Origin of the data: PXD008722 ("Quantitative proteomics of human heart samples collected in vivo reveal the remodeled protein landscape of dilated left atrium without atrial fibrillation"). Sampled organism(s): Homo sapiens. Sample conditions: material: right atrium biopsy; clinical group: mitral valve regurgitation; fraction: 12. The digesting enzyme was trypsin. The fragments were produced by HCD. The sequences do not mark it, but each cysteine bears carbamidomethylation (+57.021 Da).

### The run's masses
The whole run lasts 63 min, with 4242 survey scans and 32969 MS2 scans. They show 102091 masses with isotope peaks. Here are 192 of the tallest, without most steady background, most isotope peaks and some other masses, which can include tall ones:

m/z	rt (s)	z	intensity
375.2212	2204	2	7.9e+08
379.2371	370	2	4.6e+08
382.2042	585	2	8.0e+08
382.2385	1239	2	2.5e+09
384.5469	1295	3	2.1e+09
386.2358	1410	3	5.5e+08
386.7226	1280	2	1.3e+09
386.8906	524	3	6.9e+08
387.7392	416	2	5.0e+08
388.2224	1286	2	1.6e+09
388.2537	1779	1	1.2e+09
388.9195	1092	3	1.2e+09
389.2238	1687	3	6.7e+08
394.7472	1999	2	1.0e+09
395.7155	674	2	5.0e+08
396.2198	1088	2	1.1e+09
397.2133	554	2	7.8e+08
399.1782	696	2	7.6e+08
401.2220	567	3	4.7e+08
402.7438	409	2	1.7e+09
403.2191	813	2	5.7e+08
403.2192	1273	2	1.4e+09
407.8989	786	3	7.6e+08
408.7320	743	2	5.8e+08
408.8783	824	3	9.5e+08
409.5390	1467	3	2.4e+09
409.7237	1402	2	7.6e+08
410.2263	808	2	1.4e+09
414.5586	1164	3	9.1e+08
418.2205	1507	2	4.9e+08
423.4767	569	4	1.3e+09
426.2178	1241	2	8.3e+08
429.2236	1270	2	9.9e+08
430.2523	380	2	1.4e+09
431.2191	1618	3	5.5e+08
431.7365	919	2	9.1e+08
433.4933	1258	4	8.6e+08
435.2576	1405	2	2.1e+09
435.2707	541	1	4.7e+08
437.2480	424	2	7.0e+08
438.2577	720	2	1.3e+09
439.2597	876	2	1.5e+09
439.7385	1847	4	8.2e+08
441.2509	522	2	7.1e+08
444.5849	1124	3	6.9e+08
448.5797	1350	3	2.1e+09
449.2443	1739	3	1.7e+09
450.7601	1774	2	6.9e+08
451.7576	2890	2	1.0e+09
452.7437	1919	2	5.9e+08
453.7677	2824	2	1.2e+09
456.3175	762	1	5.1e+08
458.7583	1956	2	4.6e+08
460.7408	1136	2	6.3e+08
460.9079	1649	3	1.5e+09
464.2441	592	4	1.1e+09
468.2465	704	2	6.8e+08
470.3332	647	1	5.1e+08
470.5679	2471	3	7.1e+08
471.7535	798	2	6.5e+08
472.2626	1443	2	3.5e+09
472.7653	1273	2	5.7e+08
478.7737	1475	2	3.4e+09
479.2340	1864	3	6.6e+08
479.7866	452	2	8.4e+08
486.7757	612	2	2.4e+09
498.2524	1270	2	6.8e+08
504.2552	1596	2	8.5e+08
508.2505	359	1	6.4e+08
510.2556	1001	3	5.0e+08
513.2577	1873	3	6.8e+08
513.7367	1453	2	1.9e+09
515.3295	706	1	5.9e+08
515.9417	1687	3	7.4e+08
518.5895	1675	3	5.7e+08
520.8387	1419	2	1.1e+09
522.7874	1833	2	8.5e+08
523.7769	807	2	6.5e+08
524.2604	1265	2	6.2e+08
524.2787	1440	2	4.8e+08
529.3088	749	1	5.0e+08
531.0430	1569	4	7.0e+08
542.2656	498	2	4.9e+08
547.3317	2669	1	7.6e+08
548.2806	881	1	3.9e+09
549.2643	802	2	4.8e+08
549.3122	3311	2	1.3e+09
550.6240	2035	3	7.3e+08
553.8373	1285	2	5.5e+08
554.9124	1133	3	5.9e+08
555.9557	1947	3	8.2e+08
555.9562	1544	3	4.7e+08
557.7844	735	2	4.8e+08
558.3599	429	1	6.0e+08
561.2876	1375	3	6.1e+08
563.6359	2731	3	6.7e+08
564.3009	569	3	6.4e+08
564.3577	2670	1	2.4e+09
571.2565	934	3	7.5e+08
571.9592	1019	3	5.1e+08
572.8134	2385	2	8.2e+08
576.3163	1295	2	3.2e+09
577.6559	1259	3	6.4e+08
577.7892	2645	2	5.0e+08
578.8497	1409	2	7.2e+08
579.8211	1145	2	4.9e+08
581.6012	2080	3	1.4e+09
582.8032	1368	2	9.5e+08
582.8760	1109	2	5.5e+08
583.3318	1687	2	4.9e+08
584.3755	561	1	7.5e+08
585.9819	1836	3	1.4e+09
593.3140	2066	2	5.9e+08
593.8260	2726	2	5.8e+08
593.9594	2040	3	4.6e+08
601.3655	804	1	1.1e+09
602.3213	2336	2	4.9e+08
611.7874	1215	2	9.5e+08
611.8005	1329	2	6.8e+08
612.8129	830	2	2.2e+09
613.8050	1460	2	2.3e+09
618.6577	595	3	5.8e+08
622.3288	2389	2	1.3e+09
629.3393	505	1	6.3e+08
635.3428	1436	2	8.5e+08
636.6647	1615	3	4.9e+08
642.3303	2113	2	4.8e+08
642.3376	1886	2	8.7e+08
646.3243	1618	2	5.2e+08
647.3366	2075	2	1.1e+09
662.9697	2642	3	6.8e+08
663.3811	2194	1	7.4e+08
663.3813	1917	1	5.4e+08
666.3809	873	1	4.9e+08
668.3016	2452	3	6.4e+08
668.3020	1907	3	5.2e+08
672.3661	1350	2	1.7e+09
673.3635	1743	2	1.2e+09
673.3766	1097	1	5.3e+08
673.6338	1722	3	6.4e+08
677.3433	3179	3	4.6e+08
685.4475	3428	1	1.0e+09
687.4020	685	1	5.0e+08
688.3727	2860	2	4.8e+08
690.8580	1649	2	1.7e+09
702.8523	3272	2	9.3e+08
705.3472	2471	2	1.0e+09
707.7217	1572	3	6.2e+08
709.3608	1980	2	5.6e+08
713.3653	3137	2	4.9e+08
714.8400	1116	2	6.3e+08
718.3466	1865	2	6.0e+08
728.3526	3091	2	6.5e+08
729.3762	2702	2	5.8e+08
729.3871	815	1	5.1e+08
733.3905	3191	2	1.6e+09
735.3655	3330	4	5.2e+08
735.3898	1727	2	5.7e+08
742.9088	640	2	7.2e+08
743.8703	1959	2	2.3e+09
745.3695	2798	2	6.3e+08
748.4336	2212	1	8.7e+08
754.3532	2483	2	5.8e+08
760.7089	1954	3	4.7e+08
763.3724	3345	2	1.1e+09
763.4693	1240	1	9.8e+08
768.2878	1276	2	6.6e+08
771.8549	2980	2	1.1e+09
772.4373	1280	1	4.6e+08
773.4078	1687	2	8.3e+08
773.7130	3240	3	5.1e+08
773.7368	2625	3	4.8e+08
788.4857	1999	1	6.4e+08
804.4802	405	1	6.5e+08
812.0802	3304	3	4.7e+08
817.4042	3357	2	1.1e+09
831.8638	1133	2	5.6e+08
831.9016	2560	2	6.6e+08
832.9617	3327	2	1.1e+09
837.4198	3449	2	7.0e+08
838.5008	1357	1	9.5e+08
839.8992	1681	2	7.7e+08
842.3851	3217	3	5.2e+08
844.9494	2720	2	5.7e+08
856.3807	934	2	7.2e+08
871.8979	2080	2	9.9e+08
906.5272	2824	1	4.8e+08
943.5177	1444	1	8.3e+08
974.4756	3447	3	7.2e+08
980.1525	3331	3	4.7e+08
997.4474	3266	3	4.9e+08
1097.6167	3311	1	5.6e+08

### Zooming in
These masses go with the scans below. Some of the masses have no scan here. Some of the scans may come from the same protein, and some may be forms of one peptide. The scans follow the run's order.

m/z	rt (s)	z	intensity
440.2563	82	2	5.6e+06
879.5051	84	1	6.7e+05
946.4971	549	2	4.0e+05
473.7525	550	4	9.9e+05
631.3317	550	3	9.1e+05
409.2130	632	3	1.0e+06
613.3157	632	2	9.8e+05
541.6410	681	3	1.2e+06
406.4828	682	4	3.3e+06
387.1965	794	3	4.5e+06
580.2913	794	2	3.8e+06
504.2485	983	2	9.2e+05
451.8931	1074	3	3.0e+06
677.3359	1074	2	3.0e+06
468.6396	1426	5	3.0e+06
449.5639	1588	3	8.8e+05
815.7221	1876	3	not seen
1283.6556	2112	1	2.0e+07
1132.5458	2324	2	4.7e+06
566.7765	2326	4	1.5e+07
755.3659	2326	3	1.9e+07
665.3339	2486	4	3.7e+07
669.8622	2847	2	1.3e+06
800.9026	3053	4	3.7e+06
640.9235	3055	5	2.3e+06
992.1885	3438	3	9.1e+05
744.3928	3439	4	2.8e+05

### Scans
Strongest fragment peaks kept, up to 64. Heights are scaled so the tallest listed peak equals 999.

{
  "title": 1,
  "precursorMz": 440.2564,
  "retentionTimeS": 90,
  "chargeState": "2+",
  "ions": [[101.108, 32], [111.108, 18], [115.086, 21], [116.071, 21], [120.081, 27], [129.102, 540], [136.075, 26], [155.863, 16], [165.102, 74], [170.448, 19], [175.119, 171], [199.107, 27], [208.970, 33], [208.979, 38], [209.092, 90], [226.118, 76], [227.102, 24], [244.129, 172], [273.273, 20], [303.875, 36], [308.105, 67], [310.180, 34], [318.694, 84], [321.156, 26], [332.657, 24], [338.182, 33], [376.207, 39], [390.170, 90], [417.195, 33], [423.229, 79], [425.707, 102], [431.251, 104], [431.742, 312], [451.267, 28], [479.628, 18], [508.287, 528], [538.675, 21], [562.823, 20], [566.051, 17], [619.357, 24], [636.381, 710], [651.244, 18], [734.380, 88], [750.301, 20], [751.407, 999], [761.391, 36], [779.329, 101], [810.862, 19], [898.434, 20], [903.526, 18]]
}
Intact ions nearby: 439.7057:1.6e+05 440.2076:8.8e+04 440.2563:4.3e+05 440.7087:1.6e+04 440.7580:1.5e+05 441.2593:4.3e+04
Ranking:
  KDKGIYR, 0.99
From: Myomesin-3 (MYOM3, Q5VTT5)
Labelled peaks: y1 175.119, y2 338.182, y3 451.267, y4 508.287, y5 636.381, y5++ 318.694, y6 751.407, y6++ 376.207, b2 244.129, y2-NH3 321.156, y5-NH3 619.357, y5-NH3++ 310.180, y6-NH3 734.380, b2-H2O 226.118, b2-NH3 227.102, a1 101.108, parent-H2O++ 431.251, parent-NH3++ 431.742, imm Y 136.075

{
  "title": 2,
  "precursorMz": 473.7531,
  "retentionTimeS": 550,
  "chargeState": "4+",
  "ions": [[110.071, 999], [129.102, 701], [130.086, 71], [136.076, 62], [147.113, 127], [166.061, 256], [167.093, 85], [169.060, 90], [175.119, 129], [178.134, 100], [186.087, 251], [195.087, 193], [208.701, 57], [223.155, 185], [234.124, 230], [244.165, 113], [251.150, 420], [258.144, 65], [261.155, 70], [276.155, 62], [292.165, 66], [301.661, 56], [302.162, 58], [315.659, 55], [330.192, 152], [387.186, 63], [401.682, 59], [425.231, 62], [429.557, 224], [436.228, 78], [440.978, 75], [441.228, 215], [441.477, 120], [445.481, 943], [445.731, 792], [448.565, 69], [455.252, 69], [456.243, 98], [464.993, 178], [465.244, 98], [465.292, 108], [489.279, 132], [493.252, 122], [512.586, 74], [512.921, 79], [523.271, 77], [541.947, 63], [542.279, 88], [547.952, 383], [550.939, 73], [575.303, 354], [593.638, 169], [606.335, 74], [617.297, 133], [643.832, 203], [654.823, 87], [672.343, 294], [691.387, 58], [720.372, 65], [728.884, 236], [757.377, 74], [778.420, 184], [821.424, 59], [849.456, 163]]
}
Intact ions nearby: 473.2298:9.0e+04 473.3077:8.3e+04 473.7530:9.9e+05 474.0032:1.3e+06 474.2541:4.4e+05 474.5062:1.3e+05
Ranking:
  LHGQLGHGDKASYRQPK, 0.99
From: Serine/threonine-protein kinase Nek9 (NEK9, Q8TD19)
Labelled peaks: y1 147.113, y2 244.165, y5 691.387, y6 778.420, y7 849.456, y7++ 425.231, y8++ 489.279, y10++ 575.303, y11++ 643.832, y11+++ 429.557, y12++ 672.343, y12+++ 448.565, y13++ 728.884, y15++ 821.424, y15+++ 547.952, y16+++ 593.638, y16++++ 445.481, b2 251.150, b4 436.228, b6 606.335, y1-H2O 129.102, y1-NH3 130.086, y13-NH3++ 720.372, a2 223.155, int(HG-CO) 167.093, int(GQ) 186.087, int(HG) 195.087, imm H 110.071, imm Y 136.076, y16++++ iso1 445.731

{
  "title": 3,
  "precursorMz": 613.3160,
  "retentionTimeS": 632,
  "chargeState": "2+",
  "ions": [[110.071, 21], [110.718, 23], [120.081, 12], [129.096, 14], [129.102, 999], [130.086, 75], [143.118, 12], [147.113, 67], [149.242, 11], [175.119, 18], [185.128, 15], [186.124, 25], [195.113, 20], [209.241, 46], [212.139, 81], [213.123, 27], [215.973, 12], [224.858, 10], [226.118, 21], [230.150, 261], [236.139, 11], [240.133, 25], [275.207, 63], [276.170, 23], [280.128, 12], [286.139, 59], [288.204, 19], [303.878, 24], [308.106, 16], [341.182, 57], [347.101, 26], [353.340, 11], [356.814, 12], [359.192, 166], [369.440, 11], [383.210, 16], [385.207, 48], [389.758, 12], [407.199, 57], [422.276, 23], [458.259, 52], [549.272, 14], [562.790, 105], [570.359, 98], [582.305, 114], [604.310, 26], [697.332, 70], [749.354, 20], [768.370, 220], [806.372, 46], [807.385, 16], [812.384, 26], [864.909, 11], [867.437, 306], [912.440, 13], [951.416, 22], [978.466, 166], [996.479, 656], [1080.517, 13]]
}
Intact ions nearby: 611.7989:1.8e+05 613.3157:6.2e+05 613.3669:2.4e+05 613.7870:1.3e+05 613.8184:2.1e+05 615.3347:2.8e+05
Ranking:
  TKEVADCFKK, 0.99
From: E3 SUMO-protein ligase RanBP2 (RANBP2, P49792)
Labelled peaks: y1 147.113, y2 275.207, y3 422.276, y4 582.305, y5 697.332, y6 768.370, y7 867.437, y8 996.479, y9++ 562.790, b2 230.150, b3 359.192, b4 458.259, b8 951.416, y1-H2O 129.102, y1-NH3 130.086, y8-H2O 978.466, b2-H2O 212.139, b2-NH3 213.123, b3-H2O 341.182, parent-H2O++ 604.310, int(FK) 276.170, int(VAD) 286.139, int(CF) 308.106, int(ADC) 347.101, imm F 120.081

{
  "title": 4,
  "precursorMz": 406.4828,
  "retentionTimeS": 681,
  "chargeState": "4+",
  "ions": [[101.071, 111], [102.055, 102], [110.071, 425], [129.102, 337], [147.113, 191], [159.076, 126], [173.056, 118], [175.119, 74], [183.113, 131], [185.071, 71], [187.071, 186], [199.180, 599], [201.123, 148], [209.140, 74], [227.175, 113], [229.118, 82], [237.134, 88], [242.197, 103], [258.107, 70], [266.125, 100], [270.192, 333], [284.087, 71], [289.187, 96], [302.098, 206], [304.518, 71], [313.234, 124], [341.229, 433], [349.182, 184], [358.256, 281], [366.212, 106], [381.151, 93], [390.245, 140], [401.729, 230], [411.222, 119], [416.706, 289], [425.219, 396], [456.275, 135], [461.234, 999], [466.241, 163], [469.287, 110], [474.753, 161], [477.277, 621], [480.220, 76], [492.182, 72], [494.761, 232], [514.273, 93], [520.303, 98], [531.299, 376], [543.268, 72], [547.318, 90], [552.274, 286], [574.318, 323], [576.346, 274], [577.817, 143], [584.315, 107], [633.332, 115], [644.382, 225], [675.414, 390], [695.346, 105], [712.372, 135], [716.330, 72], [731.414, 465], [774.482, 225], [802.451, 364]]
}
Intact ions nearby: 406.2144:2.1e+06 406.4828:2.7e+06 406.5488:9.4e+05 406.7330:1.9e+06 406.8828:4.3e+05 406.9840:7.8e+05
Ranking:
  RLAQDGAHVVVSSRK, 0.99
From: Dehydrogenase/reductase SDR family member 4 (DHRS4, Q9BTZ2)
Labelled peaks: y1 147.113, y3 390.245, y4 477.277, y5 576.346, y6 675.414, y7 774.482, y8++ 456.275, y8+++ 304.518, y10++ 520.303, y11++ 577.817, b2 270.192, b3 341.229, b4 469.287, b5 584.315, b7 712.372, b8++ 425.219, b9++ 474.753, y1-H2O 129.102, y12-NH3++ 633.332, b7-NH3 695.346, b8-NH3++ 416.706, b9-NH3++ 466.241, a2 242.197, a3 313.234, int(DG) 173.056, int(HV-CO) 209.140, int(HV) 237.134, int(GAH) 266.125, int(DGAH) 381.151, imm Q 101.071, imm H 110.071

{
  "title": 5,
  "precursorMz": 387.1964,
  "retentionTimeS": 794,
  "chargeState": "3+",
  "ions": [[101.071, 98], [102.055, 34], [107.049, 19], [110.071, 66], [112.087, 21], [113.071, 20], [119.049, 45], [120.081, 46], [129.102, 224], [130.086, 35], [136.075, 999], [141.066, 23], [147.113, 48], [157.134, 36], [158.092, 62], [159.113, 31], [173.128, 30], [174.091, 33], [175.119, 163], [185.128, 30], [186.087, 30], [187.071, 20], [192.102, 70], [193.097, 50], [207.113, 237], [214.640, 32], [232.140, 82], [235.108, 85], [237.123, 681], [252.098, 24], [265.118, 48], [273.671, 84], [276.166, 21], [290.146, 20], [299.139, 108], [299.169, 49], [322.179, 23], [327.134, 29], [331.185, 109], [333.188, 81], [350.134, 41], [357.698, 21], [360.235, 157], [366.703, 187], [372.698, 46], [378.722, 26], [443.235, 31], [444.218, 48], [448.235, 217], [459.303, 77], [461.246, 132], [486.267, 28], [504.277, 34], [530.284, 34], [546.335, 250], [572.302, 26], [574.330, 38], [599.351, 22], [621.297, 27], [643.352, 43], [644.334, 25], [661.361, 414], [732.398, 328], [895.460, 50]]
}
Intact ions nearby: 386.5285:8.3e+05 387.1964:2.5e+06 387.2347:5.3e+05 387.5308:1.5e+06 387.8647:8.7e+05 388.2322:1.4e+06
Ranking:
  TYYADSVKGR, 0.99
From: Immunoglobulin alpha-2 heavy chain (P0DOX2) (or a close relative)
Labelled peaks: y1 175.119, y2 232.140, y3 360.235, y4 459.303, y5 546.335, y5++ 273.671, y6 661.361, y6++ 331.185, y7 732.398, y7++ 366.703, y8 895.460, y8++ 448.235, b2 265.118, y1-NH3 158.092, y6-H2O 643.352, y6-NH3 644.334, y6-H2O++ 322.179, y7-H2O++ 357.698, a2 237.123, int(AD) 187.071, int(YA-CO) 207.113, int(YA) 235.108, int(YY-CO) 299.139, int(YY) 327.134, int(YAD) 350.134, imm R-NH3 112.087, imm Y 136.075

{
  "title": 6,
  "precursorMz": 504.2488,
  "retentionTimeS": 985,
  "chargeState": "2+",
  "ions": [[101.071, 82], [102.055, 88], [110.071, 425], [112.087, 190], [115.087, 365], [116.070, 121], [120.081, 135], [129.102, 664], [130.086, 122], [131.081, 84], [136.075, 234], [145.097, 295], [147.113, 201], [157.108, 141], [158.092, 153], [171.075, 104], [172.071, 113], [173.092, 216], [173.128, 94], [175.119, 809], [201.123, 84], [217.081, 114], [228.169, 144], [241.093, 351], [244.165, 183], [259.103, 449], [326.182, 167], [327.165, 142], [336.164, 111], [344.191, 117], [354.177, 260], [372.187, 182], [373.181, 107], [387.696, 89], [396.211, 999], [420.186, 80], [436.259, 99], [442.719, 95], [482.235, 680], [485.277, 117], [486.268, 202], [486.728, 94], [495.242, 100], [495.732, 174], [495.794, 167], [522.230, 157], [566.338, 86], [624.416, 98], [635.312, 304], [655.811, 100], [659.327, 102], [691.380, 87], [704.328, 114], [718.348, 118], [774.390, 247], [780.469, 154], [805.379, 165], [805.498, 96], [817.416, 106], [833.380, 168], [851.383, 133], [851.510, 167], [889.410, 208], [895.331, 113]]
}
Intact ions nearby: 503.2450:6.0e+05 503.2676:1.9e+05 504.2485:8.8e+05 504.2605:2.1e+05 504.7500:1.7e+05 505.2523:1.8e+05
Ranking:
  TDRLW[+31.9898]ER, 0.90
From: ATP-dependent RNA helicase DDX1 (DDX1, Q92499)
Labelled peaks: y1 175.119, y3 522.230, y4 635.312, y5++ 396.211, b2 217.081, b3 373.181, b4 486.268, b5 704.328, b6 833.380, y1-H2O 157.108, y1-NH3 158.092, y5-NH3 774.390, y5-NH3++ 387.696, y6-NH3 889.410, a6 805.379, parent-H2O++ 495.242, parent-NH3++ 495.732, imm E 102.055, imm R-NH3 112.087

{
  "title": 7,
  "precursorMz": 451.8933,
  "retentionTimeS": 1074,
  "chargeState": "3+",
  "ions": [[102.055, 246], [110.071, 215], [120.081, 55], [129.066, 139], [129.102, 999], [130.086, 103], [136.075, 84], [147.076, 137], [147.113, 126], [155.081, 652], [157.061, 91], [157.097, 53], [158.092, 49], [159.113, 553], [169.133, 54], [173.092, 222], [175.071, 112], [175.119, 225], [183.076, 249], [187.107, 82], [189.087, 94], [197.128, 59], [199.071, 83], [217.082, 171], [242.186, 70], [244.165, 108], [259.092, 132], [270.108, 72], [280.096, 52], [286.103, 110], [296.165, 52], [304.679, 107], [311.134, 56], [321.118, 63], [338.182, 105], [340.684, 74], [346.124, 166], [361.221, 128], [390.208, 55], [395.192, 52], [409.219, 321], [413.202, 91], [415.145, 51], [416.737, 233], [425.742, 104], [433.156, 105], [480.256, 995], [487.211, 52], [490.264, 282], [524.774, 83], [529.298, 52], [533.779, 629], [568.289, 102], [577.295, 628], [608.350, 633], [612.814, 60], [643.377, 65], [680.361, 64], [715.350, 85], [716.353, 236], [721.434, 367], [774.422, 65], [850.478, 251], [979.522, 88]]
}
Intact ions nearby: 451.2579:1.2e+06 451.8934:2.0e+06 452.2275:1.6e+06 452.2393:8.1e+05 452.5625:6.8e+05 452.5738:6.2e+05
Ranking:
  EASSEELKAAYR, 0.99
From: DnaJ homolog subfamily C member 11 (DNAJC11, Q9NVH1)
Labelled peaks: y1 175.119, y2 338.182, y3 409.219, y4 480.256, y5 608.350, y5++ 304.679, y6 721.434, y6++ 361.221, y7 850.478, y7++ 425.742, y8 979.522, y8++ 490.264, y9++ 533.779, y10++ 577.295, y11++ 612.814, y1-NH3 158.092, y5-NH3++ 296.165, y7-H2O++ 416.737, y9-H2O++ 524.774, y10-H2O++ 568.289, b2-H2O 183.076, b3-H2O 270.108, a1 102.055, a2 173.092, int(SS-CO) 147.076, int(SS-H2O) 157.061, int(SS) 175.071, int(SE-CO) 189.087, int(SE-H2O) 199.071, int(SE) 217.082, int(LK) 242.186, int(EE) 259.092, int(SEE) 346.124, int(SSEE) 433.156, imm Y 136.075

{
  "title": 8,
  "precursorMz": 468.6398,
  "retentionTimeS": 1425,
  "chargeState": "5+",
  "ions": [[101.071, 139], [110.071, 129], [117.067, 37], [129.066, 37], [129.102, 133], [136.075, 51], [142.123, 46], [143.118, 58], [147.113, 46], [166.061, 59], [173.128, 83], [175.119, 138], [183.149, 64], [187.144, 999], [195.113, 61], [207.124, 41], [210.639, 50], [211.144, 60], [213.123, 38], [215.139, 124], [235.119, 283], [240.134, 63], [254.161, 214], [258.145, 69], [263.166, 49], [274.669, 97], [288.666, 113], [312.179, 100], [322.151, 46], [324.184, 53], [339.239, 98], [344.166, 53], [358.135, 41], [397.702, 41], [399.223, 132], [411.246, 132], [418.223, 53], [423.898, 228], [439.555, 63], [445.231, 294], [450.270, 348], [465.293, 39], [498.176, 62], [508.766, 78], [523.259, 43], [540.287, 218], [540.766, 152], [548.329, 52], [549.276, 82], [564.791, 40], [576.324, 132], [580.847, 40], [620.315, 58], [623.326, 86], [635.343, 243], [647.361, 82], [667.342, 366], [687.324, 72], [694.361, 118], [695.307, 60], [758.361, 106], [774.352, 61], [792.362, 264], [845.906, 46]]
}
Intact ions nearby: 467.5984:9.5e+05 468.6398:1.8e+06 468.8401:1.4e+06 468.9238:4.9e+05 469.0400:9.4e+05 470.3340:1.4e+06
Ranking:
  TLPHSLGGAGDPRPPQAM[+15.9949]EVHR, 0.90
From: Myomesin-3 (MYOM3, Q5VTT5)
Labelled peaks: y1 175.119, y2 312.179, y3 411.246, y4 540.287, y5 687.324, y5++ 344.166, y6 758.361, y9++ 540.766, y11++ 667.342, y11+++ 445.231, y16++ 845.906, b2 215.139, y4-NH3 523.259, y5-CH4SO 623.326, y6-CH4SO 694.361, y9-CH4SO++ 508.766, y11-CH4SO++ 635.343, a2 187.144, int(SLG-H2O) 240.134, int(SLG) 258.145, int(PHS) 322.151, int(PHSLGG) 549.276, int(PRPPQ) 576.324, int(PRPPQA) 647.361, imm Q 101.071, imm H 110.071

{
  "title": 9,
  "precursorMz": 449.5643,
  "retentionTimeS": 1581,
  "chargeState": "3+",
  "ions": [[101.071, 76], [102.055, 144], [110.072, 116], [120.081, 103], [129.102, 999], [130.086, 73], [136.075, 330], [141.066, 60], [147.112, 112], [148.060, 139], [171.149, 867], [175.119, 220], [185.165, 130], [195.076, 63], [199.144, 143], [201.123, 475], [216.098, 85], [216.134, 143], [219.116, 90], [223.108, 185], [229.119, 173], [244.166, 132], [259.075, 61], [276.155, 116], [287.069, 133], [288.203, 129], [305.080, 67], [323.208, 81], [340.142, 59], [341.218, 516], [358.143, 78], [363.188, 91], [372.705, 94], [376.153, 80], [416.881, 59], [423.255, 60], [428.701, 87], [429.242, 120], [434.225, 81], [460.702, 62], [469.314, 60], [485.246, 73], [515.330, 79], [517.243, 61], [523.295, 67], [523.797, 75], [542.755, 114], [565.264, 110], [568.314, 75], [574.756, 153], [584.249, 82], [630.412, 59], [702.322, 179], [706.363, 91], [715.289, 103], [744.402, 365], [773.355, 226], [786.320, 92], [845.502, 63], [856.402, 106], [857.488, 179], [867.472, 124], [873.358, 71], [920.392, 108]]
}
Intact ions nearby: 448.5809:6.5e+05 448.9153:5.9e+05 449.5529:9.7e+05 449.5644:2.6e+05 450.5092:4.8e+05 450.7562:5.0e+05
Ranking:
  NEM[+15.9949]VIGW[+31.9898]KPPK, 0.90
From: Myomesin-3 (MYOM3, Q5VTT5)
Labelled peaks: y1 147.112, y2 244.166, y3 341.218, y4 469.314, y6 744.402, y6++ 372.705, y7 857.488, y7++ 429.242, y1-H2O 129.102, y1-NH3 130.086, y3-H2O 323.208, a2 216.098, imm E 102.055

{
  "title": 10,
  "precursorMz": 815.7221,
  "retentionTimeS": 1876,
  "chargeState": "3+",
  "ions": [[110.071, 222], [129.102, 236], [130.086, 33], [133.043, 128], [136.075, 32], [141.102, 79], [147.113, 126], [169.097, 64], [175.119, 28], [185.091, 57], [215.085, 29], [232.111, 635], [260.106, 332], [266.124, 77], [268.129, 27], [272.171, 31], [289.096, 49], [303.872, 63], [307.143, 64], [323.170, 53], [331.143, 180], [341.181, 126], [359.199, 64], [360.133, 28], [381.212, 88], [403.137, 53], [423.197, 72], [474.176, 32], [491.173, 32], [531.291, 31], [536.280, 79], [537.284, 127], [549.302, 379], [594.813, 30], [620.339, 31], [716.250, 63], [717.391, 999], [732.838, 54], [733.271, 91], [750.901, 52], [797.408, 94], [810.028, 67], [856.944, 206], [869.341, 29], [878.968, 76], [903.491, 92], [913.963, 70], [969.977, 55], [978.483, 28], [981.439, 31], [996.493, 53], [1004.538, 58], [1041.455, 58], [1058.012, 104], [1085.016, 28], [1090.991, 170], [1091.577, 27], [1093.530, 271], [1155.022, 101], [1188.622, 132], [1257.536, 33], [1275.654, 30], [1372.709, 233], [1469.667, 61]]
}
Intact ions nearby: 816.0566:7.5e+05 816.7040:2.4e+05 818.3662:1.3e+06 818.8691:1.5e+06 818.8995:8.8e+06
Ranking:
  CVACQNPDKPSPSTSVPAPASFK, 0.99
From: E3 SUMO-protein ligase RanBP2 (RANBP2, P49792)
Labelled peaks: y1 147.113, y3 381.212, y5 549.302, y6 620.339, y7 717.391, y7++ 359.199, y9 903.491, y10 1004.538, y11 1091.577, y12 1188.622, y12++ 594.813, y13 1275.654, y14 1372.709, y15++ 750.901, y17++ 856.944, y18++ 913.963, y20++ 1058.012, y21++ 1093.530, b2 260.106, b3 331.143, b4 491.173, b6 733.271, b11 1257.536, y1-H2O 129.102, y1-NH3 130.086, y5-H2O 531.291, y11-H2O++ 537.284, y21-NH3++ 1085.016, b6-NH3 716.250, a1 133.043, a2 232.111, int(PA-CO) 141.102, int(PA) 169.097, int(PS) 185.091, int(CQ) 289.096, int(PDK) 341.181, int(ACQ) 360.133, int(CQN) 403.137, int(ACQN) 474.176

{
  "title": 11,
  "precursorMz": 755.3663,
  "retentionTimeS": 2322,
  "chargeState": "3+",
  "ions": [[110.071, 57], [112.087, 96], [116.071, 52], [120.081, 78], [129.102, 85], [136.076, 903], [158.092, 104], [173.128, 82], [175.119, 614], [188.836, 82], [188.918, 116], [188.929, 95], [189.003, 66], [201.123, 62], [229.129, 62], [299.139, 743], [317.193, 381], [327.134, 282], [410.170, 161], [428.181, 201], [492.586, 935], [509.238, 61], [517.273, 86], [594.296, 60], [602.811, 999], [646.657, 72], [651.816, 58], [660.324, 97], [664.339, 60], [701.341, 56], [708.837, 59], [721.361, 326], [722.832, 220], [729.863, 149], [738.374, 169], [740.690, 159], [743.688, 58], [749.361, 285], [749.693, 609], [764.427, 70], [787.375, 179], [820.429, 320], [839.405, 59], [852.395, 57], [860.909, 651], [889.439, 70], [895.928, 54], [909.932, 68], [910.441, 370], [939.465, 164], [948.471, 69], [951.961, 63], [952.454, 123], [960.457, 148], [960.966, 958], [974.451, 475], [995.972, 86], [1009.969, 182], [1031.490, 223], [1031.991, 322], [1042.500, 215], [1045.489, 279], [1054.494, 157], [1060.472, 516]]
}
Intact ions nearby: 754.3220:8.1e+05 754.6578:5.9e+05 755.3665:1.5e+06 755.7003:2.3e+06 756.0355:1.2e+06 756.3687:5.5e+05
Ranking:
  YYTVFDRDNNRVGFAEAAR, 0.99
From: Cathepsin D (CTSD, P07339)
Labelled peaks: y1 175.119, y3 317.193, y5 517.273, y6 664.339, y7 721.361, y8 820.429, y11++ 602.811, y12++ 660.324, y13++ 738.374, y17+++ 646.657, b2 327.134, b3 428.181, b8 1060.472, b11++ 722.832, b15++ 909.932, b16++ 974.451, b17++ 1009.969, b18++ 1045.489, y1-NH3 158.092, y2-NH3 229.129, y11-NH3++ 594.296, y12-NH3++ 651.816, y13-NH3++ 729.863, y14-NH3++ 787.375, y15-NH3++ 860.909, y16-NH3++ 910.441, y17-NH3++ 960.966, y18-NH3++ 1042.500, b3-H2O 410.170, b4-H2O 509.238, a2 299.139, parent-H2O+++ 749.361, parent-NH3+++ 749.693, int(TV-CO) 173.128, int(TV) 201.123, imm R-NH3 112.087, imm F 120.081, imm Y 136.076

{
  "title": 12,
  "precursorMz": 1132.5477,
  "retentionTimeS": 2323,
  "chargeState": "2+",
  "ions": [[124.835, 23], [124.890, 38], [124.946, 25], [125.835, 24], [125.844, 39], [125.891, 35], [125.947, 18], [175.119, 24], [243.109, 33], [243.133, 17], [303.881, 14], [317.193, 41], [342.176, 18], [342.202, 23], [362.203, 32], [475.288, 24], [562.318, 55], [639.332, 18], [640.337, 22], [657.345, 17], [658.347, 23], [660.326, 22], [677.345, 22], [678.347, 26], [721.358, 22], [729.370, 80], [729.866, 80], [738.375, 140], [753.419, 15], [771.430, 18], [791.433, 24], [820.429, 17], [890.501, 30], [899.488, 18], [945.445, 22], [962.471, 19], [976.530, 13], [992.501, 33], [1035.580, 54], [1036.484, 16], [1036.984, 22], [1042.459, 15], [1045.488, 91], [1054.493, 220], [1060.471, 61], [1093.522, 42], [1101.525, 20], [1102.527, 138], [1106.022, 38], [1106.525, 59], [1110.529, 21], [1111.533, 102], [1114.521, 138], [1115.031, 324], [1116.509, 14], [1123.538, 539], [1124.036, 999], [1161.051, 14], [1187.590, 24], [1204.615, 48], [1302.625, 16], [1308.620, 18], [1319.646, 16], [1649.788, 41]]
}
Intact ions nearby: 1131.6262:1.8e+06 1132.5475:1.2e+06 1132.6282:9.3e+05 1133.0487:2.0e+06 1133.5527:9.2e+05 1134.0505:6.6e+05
The same neutral mass as scan 11, at another charge and at about the same time. The peaks in common include scan 11's b8, b18++, y1, y3, y7, y8, y12++ and y13++.
Ranking:
  YYTVFDRDNNRVGFAEAAR, 0.90
From: Cathepsin D (CTSD, P07339)
Labelled peaks: y1 175.119, y3 317.193, y7 721.358, y8 820.429, y9 976.530, y11 1204.615, y12 1319.646, y12++ 660.326, y13++ 738.375, b7 945.445, b8 1060.471, b18++ 1045.488, y11-NH3 1187.590, y12-NH3 1302.625, y13-H2O++ 729.370, y13-NH3++ 729.866, b8-H2O 1042.459, b18-H2O++ 1036.484, b18-NH3++ 1036.984, parent-H2O++ 1123.538, parent-NH3++ 1124.036

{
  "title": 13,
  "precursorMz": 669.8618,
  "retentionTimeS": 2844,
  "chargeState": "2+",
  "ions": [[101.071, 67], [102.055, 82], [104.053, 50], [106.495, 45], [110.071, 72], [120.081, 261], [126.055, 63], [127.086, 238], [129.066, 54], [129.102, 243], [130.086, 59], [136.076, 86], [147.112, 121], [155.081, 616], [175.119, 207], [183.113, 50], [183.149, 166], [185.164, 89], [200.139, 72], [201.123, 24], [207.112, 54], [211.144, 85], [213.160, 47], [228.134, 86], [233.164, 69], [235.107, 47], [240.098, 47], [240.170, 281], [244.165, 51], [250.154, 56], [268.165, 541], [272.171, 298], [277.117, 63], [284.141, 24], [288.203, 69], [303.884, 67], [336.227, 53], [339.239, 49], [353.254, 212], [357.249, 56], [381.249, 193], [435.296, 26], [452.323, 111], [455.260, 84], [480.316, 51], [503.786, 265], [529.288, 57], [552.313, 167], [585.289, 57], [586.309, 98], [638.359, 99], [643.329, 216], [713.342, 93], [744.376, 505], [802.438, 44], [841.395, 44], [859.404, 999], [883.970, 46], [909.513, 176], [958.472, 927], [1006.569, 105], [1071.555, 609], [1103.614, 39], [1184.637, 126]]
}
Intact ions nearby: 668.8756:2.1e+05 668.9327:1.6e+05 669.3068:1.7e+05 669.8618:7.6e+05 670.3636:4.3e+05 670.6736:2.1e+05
Ranking:
  GPILVDTGGPWAR, 0.99
From: Metallo-beta-lactamase domain-containing protein 1 (MBLAC1, A4D2B0)
Labelled peaks: y1 175.119, y4 529.288, y5 586.309, y6 643.329, y7 744.376, y8 859.404, y9 958.472, y10 1071.555, y11 1184.637, b2 155.081, b3 268.165, b4 381.249, b5 480.316, y8-H2O 841.395, b3-H2O 250.154, a2 127.086, a3 240.170, a4 353.254, a5 452.323, int(PI-CO) 183.149, int(LV-CO) 185.164, int(PI) 211.144, int(LV) 213.160, int(PW) 284.141

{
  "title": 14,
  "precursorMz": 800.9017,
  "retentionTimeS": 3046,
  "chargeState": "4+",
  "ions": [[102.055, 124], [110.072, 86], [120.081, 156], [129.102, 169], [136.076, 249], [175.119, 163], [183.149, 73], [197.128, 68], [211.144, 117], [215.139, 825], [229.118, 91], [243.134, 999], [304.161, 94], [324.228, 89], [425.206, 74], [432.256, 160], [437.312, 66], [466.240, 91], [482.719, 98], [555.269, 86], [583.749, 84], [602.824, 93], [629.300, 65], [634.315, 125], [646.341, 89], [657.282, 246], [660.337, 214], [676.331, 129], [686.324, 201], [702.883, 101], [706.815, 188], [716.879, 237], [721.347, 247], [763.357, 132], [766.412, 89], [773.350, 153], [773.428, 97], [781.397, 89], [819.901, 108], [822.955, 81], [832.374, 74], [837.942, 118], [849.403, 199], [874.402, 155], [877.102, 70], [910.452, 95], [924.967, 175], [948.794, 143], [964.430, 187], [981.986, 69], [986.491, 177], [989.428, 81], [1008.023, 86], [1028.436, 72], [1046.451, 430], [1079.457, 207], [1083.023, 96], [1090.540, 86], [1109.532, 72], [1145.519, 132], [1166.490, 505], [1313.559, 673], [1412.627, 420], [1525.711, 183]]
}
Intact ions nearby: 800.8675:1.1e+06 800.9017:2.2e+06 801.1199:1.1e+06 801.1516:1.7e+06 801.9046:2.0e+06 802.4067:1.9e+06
Ranking:
  LEIDTSAQNKHNPLLIVFSDDQSSDKER selected as M+1, 0.99
From: Bone morphogenetic protein 10 (BMP10, O95393)
Labelled peaks: y1 175.119, y2 304.161, y3 432.256, y5 634.315, y6 721.347, y7 849.403, y7++ 425.206, y8 964.430, y8++ 482.719, y9 1079.457, y10 1166.490, y10++ 583.749, y11 1313.559, y11++ 657.282, y12 1412.627, y12++ 706.815, y13 1525.711, y13++ 763.357, y14++ 819.901, y16++ 924.967, y17++ 981.986, y24+++ 910.452, y25+++ 948.794, y26+++ 986.491, b2 243.134, b12++ 676.331, b14++ 781.397, b15++ 837.942, y7-NH3 832.374, a2 215.139, int(PL-CO) 183.149, int(PL) 211.144, int(ID) 229.118, int(PLL) 324.228, int(PLLI) 437.312, imm E 102.055, imm H 110.072, imm F 120.081

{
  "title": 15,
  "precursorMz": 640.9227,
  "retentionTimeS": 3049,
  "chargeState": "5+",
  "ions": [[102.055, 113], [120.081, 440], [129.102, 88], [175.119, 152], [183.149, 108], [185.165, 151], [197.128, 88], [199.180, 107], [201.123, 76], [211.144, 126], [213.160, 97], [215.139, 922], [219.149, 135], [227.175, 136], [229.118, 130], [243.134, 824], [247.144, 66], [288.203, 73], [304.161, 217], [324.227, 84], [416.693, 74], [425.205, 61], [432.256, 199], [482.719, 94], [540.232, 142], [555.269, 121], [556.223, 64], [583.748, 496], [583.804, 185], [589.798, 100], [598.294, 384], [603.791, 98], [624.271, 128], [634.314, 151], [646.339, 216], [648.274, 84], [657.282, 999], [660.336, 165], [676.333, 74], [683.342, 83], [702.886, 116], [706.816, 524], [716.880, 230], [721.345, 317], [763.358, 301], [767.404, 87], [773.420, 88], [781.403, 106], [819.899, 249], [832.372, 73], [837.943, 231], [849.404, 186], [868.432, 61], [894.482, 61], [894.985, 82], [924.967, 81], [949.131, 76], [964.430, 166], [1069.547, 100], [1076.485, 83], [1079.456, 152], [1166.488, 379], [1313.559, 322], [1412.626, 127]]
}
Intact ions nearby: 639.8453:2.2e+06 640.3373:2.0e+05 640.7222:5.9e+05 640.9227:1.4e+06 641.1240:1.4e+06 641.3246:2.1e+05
Ranking:
  LEIDTSAQNKHNPLLIVFSDDQSSDKER selected as M+1, 0.99
From: Bone morphogenetic protein 10 (BMP10, O95393)
Labelled peaks: y1 175.119, y2 304.161, y3 432.256, y5 634.314, y6 721.345, y7 849.404, y7++ 425.205, y8 964.430, y8++ 482.719, y9 1079.456, y9++ 540.232, y10 1166.488, y10++ 583.748, y11 1313.559, y11++ 657.282, y12 1412.626, y12++ 706.816, y13++ 763.358, y14++ 819.899, y16++ 924.967, b2 243.134, b12++ 676.333, b14++ 781.403, b15++ 837.943, b16++ 894.482, y7-NH3 832.372, y7-NH3++ 416.693, y11-H2O++ 648.274, a2 215.139, int(PL-CO) 183.149, int(IV-CO) 185.165, int(LL-CO) 199.180, int(ID-CO) 201.123, int(PL) 211.144, int(IV) 213.160, int(VF-CO) 219.149, int(LL) 227.175, int(ID) 229.118, int(VF) 247.144, int(PLL) 324.227, imm E 102.055, imm F 120.081, b16++ iso1 894.985

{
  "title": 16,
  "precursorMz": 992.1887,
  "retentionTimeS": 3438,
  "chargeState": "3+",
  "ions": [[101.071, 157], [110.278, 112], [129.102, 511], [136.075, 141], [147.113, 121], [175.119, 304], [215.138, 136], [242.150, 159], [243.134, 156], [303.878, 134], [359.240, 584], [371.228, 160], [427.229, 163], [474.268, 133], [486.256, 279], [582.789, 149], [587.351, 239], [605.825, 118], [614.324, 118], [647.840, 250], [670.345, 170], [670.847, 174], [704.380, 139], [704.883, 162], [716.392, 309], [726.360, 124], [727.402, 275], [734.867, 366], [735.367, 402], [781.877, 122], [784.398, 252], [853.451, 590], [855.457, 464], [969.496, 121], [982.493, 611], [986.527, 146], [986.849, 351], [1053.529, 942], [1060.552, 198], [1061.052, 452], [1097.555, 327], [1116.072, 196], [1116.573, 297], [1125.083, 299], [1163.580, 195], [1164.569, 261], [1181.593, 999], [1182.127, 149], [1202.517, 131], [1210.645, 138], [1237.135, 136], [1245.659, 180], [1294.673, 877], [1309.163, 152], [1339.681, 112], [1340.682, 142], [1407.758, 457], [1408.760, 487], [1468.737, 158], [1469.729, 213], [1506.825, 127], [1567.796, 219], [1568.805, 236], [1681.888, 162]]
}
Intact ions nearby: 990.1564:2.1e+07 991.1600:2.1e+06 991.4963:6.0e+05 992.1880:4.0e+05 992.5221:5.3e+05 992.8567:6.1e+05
Ranking:
  KLEDQLQGGQLEEVILQAEHELN[+0.9840]LAR, 0.99
From: NADH dehydrogenase [ubiquinone] 1 alpha subcomplex subunit 5 (NDUFA5, Q16718)
Labelled peaks: y1 175.119, y3 359.240, y4 474.268, y5 587.351, y6 716.392, y7 853.451, y7++ 427.229, y8 982.493, y9 1053.529, y10 1181.593, y11 1294.673, y11++ 647.840, y12 1407.758, y12++ 704.380, y13 1506.825, y19++ 1060.552, b3 371.228, b4 486.256, b6 727.402, b7 855.457, b9 969.496, b10 1097.555, b11 1210.645, b11++ 605.825, b12 1339.681, b12++ 670.345, b13 1468.737, b13++ 734.867, b14 1567.796, b14++ 784.398, y10-H2O 1163.580, y10-NH3 1164.569, y10-NH3++ 582.789, y20-NH3++ 1116.072, b13-NH3++ 726.360, int(LE-CO) 215.138, int(QL) 242.150, int(LE) 243.134, imm Q 101.071, b12++ iso1 670.847, y12++ iso1 704.883, b13++ iso1 735.367, y19++ iso1 1061.052, y20-NH3++ iso1 1116.573, b12 iso1 1340.682, y12 iso1 1408.760, b13 iso1 1469.729, b14 iso1 1568.805

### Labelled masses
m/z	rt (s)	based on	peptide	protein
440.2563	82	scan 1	KDKGIYR	MYOM3
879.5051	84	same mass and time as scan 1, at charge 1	KDKGIYR	MYOM3
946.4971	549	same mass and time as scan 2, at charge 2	LHGQLGHGDKASYRQPK	NEK9
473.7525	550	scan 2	LHGQLGHGDKASYRQPK	NEK9
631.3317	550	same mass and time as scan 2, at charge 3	LHGQLGHGDKASYRQPK	NEK9
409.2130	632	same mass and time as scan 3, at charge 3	TKEVADCFKK	RANBP2
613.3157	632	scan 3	TKEVADCFKK	RANBP2
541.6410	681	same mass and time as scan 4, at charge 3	RLAQDGAHVVVSSRK	DHRS4
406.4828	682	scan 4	RLAQDGAHVVVSSRK	DHRS4
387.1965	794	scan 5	TYYADSVKGR	Immunoglobulin alpha-2 heavy chain (P0DOX2) (or a close relative)
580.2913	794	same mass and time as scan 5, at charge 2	TYYADSVKGR	Immunoglobulin alpha-2 heavy chain (P0DOX2) (or a close relative)
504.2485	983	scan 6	TDRLW[+31.9898]ER	DDX1
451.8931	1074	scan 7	EASSEELKAAYR	DNAJC11
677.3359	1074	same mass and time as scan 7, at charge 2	EASSEELKAAYR	DNAJC11
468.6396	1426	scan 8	TLPHSLGGAGDPRPPQAM[+15.9949]EVHR	MYOM3
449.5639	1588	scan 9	NEM[+15.9949]VIGW[+31.9898]KPPK	MYOM3
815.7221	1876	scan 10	CVACQNPDKPSPSTSVPAPASFK	RANBP2
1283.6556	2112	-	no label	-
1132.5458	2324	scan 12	YYTVFDRDNNRVGFAEAAR	CTSD
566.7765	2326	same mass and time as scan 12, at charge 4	YYTVFDRDNNRVGFAEAAR	CTSD
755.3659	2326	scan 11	YYTVFDRDNNRVGFAEAAR	CTSD
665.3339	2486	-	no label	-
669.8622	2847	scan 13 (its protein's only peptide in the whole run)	GPILVDTGGPWAR	MBLAC1 (rests on one peptide)
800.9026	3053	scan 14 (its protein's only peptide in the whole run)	LEIDTSAQNKHNPLLIVFSDDQSSDKER selected as M+1	BMP10 (rests on one peptide)
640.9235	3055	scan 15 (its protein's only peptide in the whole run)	LEIDTSAQNKHNPLLIVFSDDQSSDKER selected as M+1	BMP10 (rests on one peptide)
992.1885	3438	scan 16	KLEDQLQGGQLEEVILQAEHELN[+0.9840]LAR	NDUFA5
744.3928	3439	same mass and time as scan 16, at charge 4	KLEDQLQGGQLEEVILQAEHELN[+0.9840]LAR	NDUFA5

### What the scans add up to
- Scans 1, 8 and 9: 3 peptides of Myomesin-3 (MYOM3, Q5VTT5). These scans cover residues 2-23, 714-724 and 1182-1188 of its 1437 residues.
- Scans 3 and 10: 2 peptides of E3 SUMO-protein ligase RanBP2 (RANBP2, P49792). These scans cover residues 1563-1585 and 3026-3035 of its 3224 residues.